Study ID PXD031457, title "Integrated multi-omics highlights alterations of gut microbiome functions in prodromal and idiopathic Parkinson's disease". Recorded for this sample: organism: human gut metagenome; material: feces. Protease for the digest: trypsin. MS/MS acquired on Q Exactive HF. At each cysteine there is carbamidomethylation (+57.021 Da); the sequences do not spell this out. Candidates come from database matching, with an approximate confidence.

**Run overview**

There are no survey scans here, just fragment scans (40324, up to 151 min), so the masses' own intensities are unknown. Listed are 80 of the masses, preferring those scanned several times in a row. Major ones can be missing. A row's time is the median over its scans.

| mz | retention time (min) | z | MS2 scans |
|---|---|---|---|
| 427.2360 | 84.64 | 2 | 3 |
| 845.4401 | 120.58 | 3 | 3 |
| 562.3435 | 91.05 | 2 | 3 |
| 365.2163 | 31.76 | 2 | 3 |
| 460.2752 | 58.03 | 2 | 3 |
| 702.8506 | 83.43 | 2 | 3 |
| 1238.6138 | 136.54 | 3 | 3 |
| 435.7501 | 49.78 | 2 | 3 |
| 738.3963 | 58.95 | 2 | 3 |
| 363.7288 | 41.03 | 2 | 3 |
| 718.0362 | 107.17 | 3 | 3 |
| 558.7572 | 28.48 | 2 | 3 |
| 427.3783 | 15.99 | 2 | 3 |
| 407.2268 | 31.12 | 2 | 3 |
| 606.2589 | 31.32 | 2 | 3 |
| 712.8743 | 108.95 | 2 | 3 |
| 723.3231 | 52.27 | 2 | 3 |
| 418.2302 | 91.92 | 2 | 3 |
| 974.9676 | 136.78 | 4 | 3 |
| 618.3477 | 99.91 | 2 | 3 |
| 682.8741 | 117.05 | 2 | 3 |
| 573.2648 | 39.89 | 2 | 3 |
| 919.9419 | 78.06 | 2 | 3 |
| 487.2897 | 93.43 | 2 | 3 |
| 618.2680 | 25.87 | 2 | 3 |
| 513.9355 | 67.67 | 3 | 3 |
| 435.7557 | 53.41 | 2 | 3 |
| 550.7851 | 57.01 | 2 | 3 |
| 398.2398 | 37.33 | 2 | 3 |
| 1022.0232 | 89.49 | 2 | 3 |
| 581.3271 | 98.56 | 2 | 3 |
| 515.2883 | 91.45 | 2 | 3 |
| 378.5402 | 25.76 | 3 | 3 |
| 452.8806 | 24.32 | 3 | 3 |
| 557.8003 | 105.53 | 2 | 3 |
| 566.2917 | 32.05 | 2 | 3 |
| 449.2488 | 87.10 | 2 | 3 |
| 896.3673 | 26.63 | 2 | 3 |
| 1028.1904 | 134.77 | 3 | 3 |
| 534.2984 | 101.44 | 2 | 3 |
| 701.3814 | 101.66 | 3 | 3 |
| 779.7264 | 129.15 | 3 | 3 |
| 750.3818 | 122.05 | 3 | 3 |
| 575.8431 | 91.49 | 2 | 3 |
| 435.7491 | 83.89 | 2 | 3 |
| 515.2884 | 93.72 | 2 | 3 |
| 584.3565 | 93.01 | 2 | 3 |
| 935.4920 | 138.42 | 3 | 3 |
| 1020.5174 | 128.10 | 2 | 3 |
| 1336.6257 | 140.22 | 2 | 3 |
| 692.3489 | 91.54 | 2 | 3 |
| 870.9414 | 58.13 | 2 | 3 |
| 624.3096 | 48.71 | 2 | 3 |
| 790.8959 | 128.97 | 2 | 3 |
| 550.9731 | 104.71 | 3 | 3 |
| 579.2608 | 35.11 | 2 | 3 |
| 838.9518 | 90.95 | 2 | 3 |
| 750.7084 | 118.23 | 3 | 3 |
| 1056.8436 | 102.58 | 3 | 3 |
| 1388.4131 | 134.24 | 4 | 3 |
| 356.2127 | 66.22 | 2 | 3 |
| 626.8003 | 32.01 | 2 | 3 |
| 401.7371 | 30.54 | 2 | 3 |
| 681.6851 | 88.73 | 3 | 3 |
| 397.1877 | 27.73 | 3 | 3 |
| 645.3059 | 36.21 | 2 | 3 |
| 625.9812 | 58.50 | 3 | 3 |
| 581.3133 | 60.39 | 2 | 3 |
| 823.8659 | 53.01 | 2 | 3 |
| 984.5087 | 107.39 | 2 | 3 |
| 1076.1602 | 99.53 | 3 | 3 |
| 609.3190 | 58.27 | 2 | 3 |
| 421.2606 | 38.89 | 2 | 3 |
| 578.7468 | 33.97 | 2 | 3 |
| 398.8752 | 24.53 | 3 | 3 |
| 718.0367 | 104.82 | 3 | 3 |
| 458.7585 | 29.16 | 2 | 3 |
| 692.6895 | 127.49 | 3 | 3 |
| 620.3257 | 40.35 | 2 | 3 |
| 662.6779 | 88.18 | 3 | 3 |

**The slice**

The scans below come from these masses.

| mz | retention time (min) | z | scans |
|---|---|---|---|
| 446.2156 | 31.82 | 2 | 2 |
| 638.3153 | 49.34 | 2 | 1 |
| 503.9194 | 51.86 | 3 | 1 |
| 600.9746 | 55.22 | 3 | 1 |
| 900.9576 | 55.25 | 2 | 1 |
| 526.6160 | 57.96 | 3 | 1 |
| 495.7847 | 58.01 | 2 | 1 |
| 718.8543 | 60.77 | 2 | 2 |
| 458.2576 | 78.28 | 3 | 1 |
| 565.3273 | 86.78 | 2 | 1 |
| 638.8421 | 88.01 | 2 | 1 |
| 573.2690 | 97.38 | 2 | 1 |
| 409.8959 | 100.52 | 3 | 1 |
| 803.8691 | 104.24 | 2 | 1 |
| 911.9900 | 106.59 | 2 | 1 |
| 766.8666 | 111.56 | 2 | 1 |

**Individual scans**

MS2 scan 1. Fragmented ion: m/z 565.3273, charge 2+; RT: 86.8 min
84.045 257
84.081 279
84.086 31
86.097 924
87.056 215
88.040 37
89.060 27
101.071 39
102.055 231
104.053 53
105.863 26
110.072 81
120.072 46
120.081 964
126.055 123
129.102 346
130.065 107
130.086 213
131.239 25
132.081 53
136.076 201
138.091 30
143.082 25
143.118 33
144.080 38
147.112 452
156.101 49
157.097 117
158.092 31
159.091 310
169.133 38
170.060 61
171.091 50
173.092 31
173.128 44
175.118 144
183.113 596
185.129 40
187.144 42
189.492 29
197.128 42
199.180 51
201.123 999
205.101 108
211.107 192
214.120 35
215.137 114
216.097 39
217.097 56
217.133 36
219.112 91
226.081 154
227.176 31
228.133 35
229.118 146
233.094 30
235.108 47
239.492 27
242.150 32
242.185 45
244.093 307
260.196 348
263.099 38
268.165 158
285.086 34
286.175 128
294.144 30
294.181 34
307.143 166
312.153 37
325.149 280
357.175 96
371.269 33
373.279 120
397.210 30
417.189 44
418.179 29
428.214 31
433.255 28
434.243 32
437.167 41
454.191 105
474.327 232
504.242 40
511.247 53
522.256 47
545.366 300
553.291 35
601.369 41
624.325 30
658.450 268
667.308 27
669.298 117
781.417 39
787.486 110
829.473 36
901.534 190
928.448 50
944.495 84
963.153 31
Fragment assignments: 147.112 is y1 | 260.196 is y2 | 373.279 is y3 | 474.327 is y4 | 545.366 is y5 | 658.450 is y6 | 787.486 is y7 | 901.534 is y8 | 229.118 is b2 | 129.102 is y1-H2O | 130.086 is y1-NH3 | 242.185 is y2-H2O | 211.107 is b2-H2O | 325.149 is b3-H2O | 454.191 is b4-H2O | 102.055 is a1 | 201.123 is a2 | 173.092 is AT internal | 185.129 is LA internal | 187.144 is TI-CO internal | 197.128 is TI-H2O internal | 199.180 is IL-CO internal | 214.120 is VN internal | 215.137 is TI internal | 216.097 is NE-CO internal | 226.081 is NE-H2O internal | 227.176 is IL internal | 244.093 is NE internal | 268.165 is LAT-H2O internal | 286.175 is LAT internal | 357.175 is NEL internal | 428.214 is NELA internal | 84.045 is imm(E-H2O) | 84.081 is imm(K-NH3) | 86.097 is imm(L/I) | 87.056 is imm(N)
Ranked matches:
1. EVNELATILK - near certain

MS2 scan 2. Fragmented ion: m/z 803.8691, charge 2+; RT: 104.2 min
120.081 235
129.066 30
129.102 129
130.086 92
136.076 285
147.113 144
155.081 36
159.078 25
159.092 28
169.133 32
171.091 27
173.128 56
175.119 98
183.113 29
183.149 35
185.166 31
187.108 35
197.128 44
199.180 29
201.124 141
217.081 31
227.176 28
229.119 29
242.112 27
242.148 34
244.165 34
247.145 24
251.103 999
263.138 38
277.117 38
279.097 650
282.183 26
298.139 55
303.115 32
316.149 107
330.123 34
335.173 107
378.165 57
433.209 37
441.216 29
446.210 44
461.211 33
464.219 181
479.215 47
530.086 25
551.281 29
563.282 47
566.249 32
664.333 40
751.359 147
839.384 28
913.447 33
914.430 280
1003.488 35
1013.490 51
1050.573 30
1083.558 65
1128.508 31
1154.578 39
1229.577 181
Fragment assignments: 147.113 is y1 | 335.173 is y3 | 464.219 is y4 | 563.282 is y5 | 664.333 is y6 | 751.359 is y7 | 914.430 is y8 | 1013.490 is y9 | 1128.508 is y10 | 1229.577 is y11 | 279.097 is b2 | 378.165 is b3 | 479.215 is b4 | 129.102 is y1-H2O | 130.086 is y1-NH3 | 446.210 is y4-H2O | 461.211 is b4-H2O | 251.103 is a2 | 173.128 is VT-CO internal | 183.113 is VT-H2O internal | 201.124 is VT internal | 217.081 is TD internal | 229.119 is VE internal | 263.138 is YV internal | 298.139 is VTD-H2O internal | 316.149 is VTD internal | 136.076 is imm(Y)
Ranked matches:
1. DYVTDVYSTVEGMK - near certain

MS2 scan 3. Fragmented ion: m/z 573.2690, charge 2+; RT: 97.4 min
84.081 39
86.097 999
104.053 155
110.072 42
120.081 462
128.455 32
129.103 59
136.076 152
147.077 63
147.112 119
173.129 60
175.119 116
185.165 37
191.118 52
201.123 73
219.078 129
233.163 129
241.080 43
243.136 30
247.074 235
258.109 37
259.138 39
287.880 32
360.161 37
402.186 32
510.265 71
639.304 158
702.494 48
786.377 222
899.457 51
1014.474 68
Fragment assignments: 175.119 is y1 | 510.265 is y4 | 639.304 is y5 | 786.377 is y6 | 899.457 is y7 | 1014.474 is y8 | 247.074 is b2 | 360.161 is b3 | 259.138 is y2-NH3 | 219.078 is a2 | 86.097 is imm(L/I) | 104.053 is imm(M) | 120.081 is imm(F)
Ranked matches:
1. MDIFESFTR - near certain

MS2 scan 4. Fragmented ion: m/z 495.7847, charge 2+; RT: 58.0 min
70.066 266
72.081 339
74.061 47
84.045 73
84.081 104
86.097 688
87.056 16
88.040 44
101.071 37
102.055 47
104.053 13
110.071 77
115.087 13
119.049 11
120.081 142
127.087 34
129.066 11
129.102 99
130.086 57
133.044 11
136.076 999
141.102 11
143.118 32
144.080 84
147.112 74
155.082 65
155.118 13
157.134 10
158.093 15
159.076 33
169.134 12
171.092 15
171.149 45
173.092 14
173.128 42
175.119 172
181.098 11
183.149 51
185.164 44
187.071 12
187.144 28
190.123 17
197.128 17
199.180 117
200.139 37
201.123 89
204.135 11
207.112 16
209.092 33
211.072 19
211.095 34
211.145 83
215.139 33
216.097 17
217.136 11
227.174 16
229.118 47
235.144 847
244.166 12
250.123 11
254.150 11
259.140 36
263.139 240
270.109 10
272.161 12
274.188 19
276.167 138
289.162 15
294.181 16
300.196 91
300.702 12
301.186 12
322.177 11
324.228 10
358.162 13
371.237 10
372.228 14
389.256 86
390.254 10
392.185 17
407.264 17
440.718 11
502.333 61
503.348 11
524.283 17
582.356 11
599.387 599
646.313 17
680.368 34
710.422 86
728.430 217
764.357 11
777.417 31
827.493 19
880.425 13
Fragment assignments: 175.119 is y1 | 276.167 is y2 | 389.256 is y3 | 502.333 is y4 | 599.387 is y5 | 300.196 is y5(2+) | 728.430 is y6 | 827.493 is y7 | 263.139 is b2 | 392.185 is b3 | 158.093 is y1-NH3 | 259.140 is y2-NH3 | 371.237 is y3-H2O | 372.228 is y3-NH3 | 582.356 is y5-NH3 | 710.422 is y6-H2O | 235.144 is a2 | 183.149 is PL-CO internal | 187.144 is IT-CO internal | 197.128 is IT-H2O internal | 199.180 is LI-CO internal | 201.123 is VE-CO internal | 211.145 is PL internal | 215.139 is IT internal | 227.174 is LI internal | 229.118 is VE internal | 324.228 is PLI internal | 70.066 is imm(P) | 72.081 is imm(V) | 74.061 is imm(T) | 84.045 is imm(E-H2O) | 86.097 is imm(L/I) | 102.055 is imm(E) | 136.076 is imm(Y) | 300.702 is y5(2+) iso1 | 390.254 is y3 iso1
Ranked matches:
1. YVEPLITR - near certain

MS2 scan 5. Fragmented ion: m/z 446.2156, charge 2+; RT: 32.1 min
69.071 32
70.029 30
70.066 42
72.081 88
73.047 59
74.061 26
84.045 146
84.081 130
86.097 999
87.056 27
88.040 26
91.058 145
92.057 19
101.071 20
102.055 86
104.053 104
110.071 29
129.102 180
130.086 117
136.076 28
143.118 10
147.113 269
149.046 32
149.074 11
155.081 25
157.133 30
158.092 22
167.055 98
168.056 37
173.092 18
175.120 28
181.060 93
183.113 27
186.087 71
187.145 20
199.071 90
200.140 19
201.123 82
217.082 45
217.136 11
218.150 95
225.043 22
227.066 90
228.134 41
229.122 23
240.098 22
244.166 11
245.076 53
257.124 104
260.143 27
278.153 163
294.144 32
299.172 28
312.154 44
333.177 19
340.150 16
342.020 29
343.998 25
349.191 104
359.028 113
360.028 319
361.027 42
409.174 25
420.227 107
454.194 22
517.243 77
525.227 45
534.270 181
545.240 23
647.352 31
Fragment assignments: 147.113 is y1 | 278.153 is y2 | 349.191 is y3 | 420.227 is y4 | 534.270 is y5 | 647.352 is y6 | 245.076 is b2 | 129.102 is y1-H2O | 130.086 is y1-NH3 | 260.143 is y2-H2O | 517.243 is y5-NH3 | 227.066 is b2-H2O | 340.150 is b3-H2O | 454.194 is b4-H2O | 525.227 is b5-H2O | 102.055 is a1 | 217.082 is a2 | 158.092 is NA-CO internal | 186.087 is NA internal | 200.140 is IN-CO internal | 201.123 is DI-CO internal | 228.134 is IN internal | 229.122 is DI internal | 257.124 is NAA internal | 299.172 is INA internal | 84.045 is imm(E-H2O) | 84.081 is imm(K-NH3) | 86.097 is imm(L/I) | 87.056 is imm(N) | 88.040 is imm(D) | 104.053 is imm(M)
Ranked matches:
1. EDINAAMK - near certain

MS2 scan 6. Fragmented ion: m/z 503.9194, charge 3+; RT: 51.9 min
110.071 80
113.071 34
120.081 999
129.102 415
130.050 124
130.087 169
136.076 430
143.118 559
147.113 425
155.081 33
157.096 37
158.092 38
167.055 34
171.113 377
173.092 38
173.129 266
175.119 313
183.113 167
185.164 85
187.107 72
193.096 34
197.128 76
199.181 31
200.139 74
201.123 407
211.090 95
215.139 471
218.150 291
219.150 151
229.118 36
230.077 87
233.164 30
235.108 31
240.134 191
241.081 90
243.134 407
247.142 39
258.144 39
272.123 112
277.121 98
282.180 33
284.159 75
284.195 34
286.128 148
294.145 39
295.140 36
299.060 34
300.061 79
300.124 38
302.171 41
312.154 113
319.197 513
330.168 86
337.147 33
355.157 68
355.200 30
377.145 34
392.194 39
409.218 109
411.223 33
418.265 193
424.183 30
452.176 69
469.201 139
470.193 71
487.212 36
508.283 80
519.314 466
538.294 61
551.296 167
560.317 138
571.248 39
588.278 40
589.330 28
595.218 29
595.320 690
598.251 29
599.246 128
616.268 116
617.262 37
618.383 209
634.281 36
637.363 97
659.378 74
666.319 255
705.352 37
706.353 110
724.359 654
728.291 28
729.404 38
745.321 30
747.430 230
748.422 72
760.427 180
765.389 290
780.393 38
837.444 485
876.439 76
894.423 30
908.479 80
Fragment assignments: 147.113 is y1 | 218.150 is y2 | 319.197 is y3 | 418.265 is y4 | 519.314 is y5 | 618.383 is y6 | 747.430 is y7 | 258.144 is b2 | 487.212 is b4 | 634.281 is b5 | 129.102 is y1-H2O | 130.087 is y1-NH3 | 200.139 is y2-H2O | 201.123 is y2-NH3 | 302.171 is y3-NH3 | 729.404 is y7-H2O | 240.134 is b2-H2O | 355.157 is b3-H2O | 469.201 is b4-H2O | 470.193 is b4-NH3 | 235.108 is b4-H2O(2+) | 616.268 is b5-H2O | 617.262 is b5-NH3 | 745.321 is b6-H2O | 312.154 is EVT-H2O internal | 330.168 is EVT internal | 377.145 is DNF internal | 120.081 is imm(F) | 748.422 is y7 iso1
Ranked matches:
1. EKDNFEEVTVTAK - near certain

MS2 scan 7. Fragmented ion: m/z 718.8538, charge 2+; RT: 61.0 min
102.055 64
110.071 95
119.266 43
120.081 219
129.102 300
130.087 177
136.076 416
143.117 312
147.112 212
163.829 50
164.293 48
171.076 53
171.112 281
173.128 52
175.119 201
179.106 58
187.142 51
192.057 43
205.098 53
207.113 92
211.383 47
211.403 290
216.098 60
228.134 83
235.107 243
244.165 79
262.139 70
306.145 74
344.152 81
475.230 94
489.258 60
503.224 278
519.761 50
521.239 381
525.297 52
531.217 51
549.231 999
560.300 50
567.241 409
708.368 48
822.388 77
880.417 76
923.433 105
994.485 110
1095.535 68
Fragment assignments: 147.112 is y1 | 262.139 is y2 | 489.258 is y4 | 560.300 is y5 | 822.388 is y7 | 923.433 is y8 | 994.485 is y9 | 1095.535 is y10 | 171.112 is b2 | 228.134 is b3 | 129.102 is y1-H2O | 130.087 is y1-NH3 | 143.117 is a2 | 344.152 is AGNT internal | 120.081 is imm(F)
Ranked matches:
1. VAGNTATDFANIDK - near certain

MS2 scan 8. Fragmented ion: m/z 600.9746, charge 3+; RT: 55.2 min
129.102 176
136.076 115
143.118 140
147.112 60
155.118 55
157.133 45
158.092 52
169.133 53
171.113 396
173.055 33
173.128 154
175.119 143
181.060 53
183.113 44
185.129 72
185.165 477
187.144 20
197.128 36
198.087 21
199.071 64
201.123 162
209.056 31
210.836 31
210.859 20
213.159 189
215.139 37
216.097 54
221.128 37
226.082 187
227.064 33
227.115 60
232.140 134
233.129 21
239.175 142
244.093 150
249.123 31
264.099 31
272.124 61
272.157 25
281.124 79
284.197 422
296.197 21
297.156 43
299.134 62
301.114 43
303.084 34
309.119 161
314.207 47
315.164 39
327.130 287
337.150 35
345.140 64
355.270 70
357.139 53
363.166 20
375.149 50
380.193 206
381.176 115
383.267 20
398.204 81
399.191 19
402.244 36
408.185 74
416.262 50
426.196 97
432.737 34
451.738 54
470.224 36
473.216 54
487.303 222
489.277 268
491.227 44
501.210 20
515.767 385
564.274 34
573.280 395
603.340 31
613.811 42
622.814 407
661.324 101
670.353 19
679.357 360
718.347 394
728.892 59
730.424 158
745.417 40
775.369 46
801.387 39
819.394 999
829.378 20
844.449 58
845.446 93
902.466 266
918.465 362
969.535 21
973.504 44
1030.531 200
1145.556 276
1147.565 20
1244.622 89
Fragment assignments: 175.119 is y1 | 232.140 is y2 | 416.262 is y4 | 487.303 is y5 | 730.424 is y7 | 845.446 is y8 | 902.466 is y9 | 451.738 is y9(2+) | 973.504 is y10 | 1030.531 is y11 | 515.767 is y11(2+) | 1145.556 is y12 | 573.280 is y12(2+) | 1244.622 is y13 | 622.814 is y13(2+) | 679.357 is y14(2+) | 728.892 is y15(2+) | 244.093 is b2 | 345.140 is b3 | 158.092 is y1-NH3 | 564.274 is y12-H2O(2+) | 613.811 is y13-H2O(2+) | 670.353 is y14-H2O(2+) | 226.082 is b2-H2O | 227.064 is b2-NH3 | 327.130 is b3-H2O | 426.196 is b4-H2O | 216.097 is a2 | 272.124 is VDG internal | 296.197 is TVI-H2O internal | 297.156 is NTV-H2O internal | 301.114 is DGAG internal | 314.207 is TVI internal | 315.164 is NTV internal
Ranked matches:
1. ENTVIVDGAGDKDAIAGR - near certain

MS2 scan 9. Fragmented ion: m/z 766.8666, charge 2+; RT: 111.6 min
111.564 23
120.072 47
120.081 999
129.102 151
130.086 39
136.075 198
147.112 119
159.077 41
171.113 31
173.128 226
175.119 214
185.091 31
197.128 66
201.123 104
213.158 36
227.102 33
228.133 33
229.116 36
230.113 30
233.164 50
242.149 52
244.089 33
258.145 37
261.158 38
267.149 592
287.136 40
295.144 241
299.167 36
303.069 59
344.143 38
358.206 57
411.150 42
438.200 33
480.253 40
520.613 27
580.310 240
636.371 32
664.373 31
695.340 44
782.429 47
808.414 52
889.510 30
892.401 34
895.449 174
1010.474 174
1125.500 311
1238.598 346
Fragment assignments: 175.119 is y1 | 580.310 is y4 | 695.340 is y5 | 808.414 is y6 | 895.449 is y7 | 1010.474 is y8 | 1125.500 is y9 | 1238.598 is y10 | 295.144 is b2 | 287.136 is y2-NH3 | 267.149 is a2 | 173.128 is SL-CO internal | 201.123 is SL internal | 229.116 is LD internal | 233.164 is FL-CO internal | 261.158 is FL internal | 344.143 is LDD internal | 120.081 is imm(F) | 136.075 is imm(Y)
Ranked matches:
1. FFLDDSLDYLER - near certain

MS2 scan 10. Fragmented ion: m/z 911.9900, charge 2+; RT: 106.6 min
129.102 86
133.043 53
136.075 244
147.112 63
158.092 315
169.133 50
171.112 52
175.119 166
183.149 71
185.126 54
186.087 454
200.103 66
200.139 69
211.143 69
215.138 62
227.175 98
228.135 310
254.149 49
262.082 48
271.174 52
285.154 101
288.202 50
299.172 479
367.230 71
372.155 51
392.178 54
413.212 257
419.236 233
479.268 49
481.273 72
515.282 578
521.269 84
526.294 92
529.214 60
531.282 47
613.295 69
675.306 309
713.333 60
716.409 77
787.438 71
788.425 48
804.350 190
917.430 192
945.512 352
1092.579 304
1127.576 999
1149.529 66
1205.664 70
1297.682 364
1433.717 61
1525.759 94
Fragment assignments: 147.112 is y1 | 515.282 is y5 | 675.306 is y6 | 804.350 is y7 | 917.430 is y8 | 1127.576 is y10 | 1297.682 is y12 | 186.087 is b2 | 299.172 is b3 | 413.212 is b4 | 526.294 is b5 | 129.102 is y1-H2O | 200.139 is y2-H2O | 158.092 is a2 | 271.174 is a3 | 171.112 is IG internal | 183.149 is LP-CO internal | 185.126 is AI internal | 211.143 is LP internal | 227.175 is II internal | 228.135 is IN internal | 285.154 is NIG internal | 613.295 is PIIEC internal | 133.043 is imm(C(cam))
Ranked matches:
1. NAINIGLPIIECPEAAK - near certain

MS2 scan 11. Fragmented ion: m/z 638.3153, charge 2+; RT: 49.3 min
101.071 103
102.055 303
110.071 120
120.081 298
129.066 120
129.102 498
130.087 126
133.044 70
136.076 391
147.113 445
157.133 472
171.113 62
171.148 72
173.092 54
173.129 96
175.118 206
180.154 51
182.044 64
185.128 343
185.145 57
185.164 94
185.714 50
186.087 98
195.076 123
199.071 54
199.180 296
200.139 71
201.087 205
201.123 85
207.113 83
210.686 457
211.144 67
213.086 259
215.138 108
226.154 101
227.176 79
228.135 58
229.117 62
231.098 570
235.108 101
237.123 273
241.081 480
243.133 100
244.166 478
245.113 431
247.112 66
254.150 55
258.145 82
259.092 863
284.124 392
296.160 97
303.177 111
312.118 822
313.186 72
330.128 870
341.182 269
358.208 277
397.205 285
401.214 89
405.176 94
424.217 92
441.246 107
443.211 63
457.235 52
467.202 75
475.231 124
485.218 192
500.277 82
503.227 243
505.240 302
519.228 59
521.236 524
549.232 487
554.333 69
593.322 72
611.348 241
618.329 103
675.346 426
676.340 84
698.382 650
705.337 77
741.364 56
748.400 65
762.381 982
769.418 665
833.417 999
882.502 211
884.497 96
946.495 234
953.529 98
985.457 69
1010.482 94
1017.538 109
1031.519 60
Fragment assignments: 147.113 is y1 | 244.166 is y2 | 358.208 is y3 | 505.240 is y4 | 618.329 is y5 | 675.346 is y6 | 762.381 is y7 | 833.417 is y8 | 946.495 is y9 | 1017.538 is y10 | 259.092 is b2 | 330.128 is b3 | 443.211 is b4 | 129.102 is y1-H2O | 130.087 is y1-NH3 | 226.154 is y2-H2O | 341.182 is y3-NH3 | 441.246 is y4-CH4SO | 554.333 is y5-CH4SO | 611.348 is y6-CH4SO | 698.382 is y7-CH4SO | 769.418 is y8-CH4SO | 882.502 is y9-CH4SO | 953.529 is y10-CH4SO | 241.081 is b2-H2O | 312.118 is b3-H2O | 102.055 is a1 | 231.098 is a2 | 157.133 is AL-CO internal | 171.113 is GL internal | 173.092 is EA-CO internal | 185.128 is AL internal | 201.087 is EA internal | 258.145 is SGL internal | 405.176 is SGLM[+15.9949] internal | 676.340 is y6 iso1
Ranked matches:
1. EEALASGLM[+15.9949]NPK - near certain

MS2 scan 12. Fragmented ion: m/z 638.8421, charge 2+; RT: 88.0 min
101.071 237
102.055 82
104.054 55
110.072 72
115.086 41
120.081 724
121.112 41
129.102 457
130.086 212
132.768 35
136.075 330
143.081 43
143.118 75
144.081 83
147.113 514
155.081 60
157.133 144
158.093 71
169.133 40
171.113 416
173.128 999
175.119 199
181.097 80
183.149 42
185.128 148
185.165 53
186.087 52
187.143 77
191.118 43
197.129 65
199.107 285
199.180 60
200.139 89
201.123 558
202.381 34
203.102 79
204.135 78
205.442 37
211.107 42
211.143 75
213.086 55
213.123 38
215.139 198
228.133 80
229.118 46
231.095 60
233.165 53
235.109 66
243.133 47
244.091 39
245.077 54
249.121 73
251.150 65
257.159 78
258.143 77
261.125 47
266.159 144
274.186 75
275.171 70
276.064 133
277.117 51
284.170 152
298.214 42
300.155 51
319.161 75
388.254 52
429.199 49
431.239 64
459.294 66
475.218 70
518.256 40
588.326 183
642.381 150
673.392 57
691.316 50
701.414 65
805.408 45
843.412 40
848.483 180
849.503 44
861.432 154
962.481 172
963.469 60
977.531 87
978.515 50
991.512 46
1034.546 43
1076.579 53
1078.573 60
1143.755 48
Fragment assignments: 147.113 is y1 | 275.171 is y2 | 388.254 is y3 | 459.294 is y4 | 588.326 is y5 | 701.414 is y6 | 848.483 is y7 | 977.531 is y8 | 1078.573 is y9 | 199.107 is b2 | 300.155 is b3 | 429.199 is b4 | 129.102 is y1-H2O | 130.086 is y1-NH3 | 257.159 is y2-H2O | 258.143 is y2-NH3 | 181.097 is b2-H2O | 171.113 is a2 | 475.218 is PTEF internal | 101.071 is imm(Q) | 102.055 is imm(E) | 120.081 is imm(F)
Ranked matches:
1. TPTEFIEALQK - near certain

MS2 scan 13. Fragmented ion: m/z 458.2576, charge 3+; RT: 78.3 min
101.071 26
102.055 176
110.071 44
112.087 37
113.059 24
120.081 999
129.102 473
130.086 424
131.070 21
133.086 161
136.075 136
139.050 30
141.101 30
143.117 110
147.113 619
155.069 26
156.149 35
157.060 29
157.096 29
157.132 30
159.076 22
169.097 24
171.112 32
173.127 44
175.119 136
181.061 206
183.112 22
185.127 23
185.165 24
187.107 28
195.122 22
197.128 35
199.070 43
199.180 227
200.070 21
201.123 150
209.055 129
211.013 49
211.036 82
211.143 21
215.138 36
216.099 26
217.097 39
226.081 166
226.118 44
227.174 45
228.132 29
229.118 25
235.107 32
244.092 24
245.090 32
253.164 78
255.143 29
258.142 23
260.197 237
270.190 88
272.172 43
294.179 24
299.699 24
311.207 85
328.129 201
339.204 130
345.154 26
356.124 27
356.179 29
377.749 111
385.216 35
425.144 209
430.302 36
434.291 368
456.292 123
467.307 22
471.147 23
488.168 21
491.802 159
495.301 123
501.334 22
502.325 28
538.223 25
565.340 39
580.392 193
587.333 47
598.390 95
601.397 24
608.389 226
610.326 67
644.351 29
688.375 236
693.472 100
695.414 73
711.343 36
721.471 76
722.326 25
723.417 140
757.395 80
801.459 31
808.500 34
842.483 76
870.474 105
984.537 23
Fragment assignments: 147.113 is y1 | 260.197 is y2 | 430.302 is y4 | 501.334 is y5 | 598.390 is y6 | 299.699 is y6(2+) | 377.749 is y7(2+) | 434.291 is y8(2+) | 491.802 is y9(2+) | 565.340 is y10(2+) | 244.092 is b2 | 129.102 is y1-H2O | 130.086 is y1-NH3 | 226.081 is b2-H2O | 102.055 is a1 | 216.099 is a2 | 226.118 is PAG internal | 339.204 is PAGI internal | 385.216 is DLR internal | 112.087 is imm(R-NH3) | 120.081 is imm(F)
Ranked matches:
1. ENFDLRPAGIIK - near certain

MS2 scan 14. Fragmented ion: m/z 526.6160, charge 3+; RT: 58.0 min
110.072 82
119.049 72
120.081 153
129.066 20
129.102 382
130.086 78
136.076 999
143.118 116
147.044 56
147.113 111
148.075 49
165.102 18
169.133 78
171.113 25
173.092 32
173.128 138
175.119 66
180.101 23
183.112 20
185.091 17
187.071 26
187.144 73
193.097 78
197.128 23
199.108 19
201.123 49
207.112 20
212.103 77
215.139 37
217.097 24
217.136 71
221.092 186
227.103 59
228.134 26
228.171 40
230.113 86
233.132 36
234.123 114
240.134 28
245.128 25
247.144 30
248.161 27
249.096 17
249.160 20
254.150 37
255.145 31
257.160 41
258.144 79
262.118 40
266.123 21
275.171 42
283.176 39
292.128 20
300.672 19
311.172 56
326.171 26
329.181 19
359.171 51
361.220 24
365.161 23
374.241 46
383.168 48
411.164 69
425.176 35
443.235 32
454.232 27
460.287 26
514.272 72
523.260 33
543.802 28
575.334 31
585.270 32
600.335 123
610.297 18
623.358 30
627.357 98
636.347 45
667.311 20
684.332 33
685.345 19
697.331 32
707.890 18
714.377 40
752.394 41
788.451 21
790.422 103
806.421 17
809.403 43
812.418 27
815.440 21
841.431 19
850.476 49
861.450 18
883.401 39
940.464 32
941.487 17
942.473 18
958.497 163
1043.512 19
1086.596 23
Fragment assignments: 147.113 is y1 | 275.171 is y2 | 374.241 is y3 | 600.335 is y5 | 300.672 is y5(2+) | 714.377 is y6 | 861.450 is y7 | 958.497 is y8 | 1086.596 is y9 | 543.802 is y9(2+) | 707.890 is y13(2+) | 221.092 is b2 | 292.128 is b3 | 129.102 is y1-H2O | 130.086 is y1-NH3 | 257.160 is y2-H2O | 258.144 is y2-NH3 | 193.097 is a2 | 212.103 is GAT-H2O internal | 230.113 is GAT internal | 326.171 is PEV internal | 329.181 is GATV internal | 359.171 is PFN internal | 454.232 is PEVQ internal | 585.270 is PFNPE internal | 684.332 is PFNPEV internal | 120.081 is imm(F) | 136.076 is imm(Y) | 685.345 is PFNPEV internal iso1
Ranked matches:
1. YGATVKPFNPEVQK - near certain

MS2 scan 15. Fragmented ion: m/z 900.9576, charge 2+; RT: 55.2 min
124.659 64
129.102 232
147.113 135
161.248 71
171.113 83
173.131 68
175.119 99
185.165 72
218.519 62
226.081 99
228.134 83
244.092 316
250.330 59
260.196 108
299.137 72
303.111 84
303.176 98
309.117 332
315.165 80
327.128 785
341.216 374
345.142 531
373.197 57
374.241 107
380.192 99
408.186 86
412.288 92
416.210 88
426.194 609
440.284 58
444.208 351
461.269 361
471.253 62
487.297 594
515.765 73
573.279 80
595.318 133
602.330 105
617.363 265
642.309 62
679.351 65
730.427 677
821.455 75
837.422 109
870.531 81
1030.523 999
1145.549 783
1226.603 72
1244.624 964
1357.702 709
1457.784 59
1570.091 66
The same neutral mass as scan 8, in a different charge state and at about the same time. Recurring here: scan 8's y5, y7, y11, y11(2+), y12, y12(2+), y13 and y14(2+).
Fragment assignments: 175.119 is y1 | 303.176 is y3 | 487.297 is y5 | 602.330 is y6 | 730.427 is y7 | 1030.523 is y11 | 515.765 is y11(2+) | 1145.549 is y12 | 573.279 is y12(2+) | 1244.624 is y13 | 1357.702 is y14 | 679.351 is y14(2+) | 244.092 is b2 | 345.142 is b3 | 444.208 is b4 | 1226.603 is y13-H2O | 226.081 is b2-H2O | 327.128 is b3-H2O | 426.194 is b4-H2O | 416.210 is a4 | 315.165 is NTV internal
Ranked matches:
1. ENTVIVDGAGDKDAIAGR - near certain

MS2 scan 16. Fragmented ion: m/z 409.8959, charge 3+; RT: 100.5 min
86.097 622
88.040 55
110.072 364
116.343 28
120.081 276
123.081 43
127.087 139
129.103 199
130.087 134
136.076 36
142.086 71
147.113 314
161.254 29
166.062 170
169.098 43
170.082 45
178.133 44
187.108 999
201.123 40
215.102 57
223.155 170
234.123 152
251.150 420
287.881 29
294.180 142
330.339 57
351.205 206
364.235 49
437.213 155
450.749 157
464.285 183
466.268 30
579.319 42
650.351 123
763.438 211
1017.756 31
Fragment assignments: 147.113 is y1 | 294.180 is y2 | 351.205 is y3 | 464.285 is y4 | 579.319 is y5 | 650.351 is y6 | 763.438 is y7 | 450.749 is y8(2+) | 215.102 is b2 | 129.103 is y1-H2O | 130.087 is y1-NH3 | 88.040 is a1 | 187.108 is a2 | 223.155 is LH-CO internal | 251.150 is LH internal | 364.235 is LHL internal | 437.213 is HLAD internal | 86.097 is imm(L/I) | 110.072 is imm(H) | 120.081 is imm(F)
Ranked matches:
1. DVLHLADLGFK - near certain

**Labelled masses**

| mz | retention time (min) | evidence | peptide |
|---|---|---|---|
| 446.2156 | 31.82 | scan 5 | EDINAAMK |
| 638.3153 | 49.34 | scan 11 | EEALASGLM[+15.9949]NPK |
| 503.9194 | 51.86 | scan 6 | EKDNFEEVTVTAK |
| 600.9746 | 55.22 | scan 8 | ENTVIVDGAGDKDAIAGR |
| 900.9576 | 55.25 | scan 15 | ENTVIVDGAGDKDAIAGR |
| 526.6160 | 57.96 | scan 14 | YGATVKPFNPEVQK |
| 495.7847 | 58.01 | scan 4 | YVEPLITR |
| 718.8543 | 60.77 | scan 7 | VAGNTATDFANIDK |
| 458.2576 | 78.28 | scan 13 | ENFDLRPAGIIK |
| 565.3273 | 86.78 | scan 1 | EVNELATILK |
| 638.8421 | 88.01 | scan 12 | TPTEFIEALQK |
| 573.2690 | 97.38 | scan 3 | MDIFESFTR |
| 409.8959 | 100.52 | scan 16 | DVLHLADLGFK |
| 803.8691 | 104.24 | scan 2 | DYVTDVYSTVEGMK |
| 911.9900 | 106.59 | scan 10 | NAINIGLPIIECPEAAK |
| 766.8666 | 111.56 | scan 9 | FFLDDSLDYLER |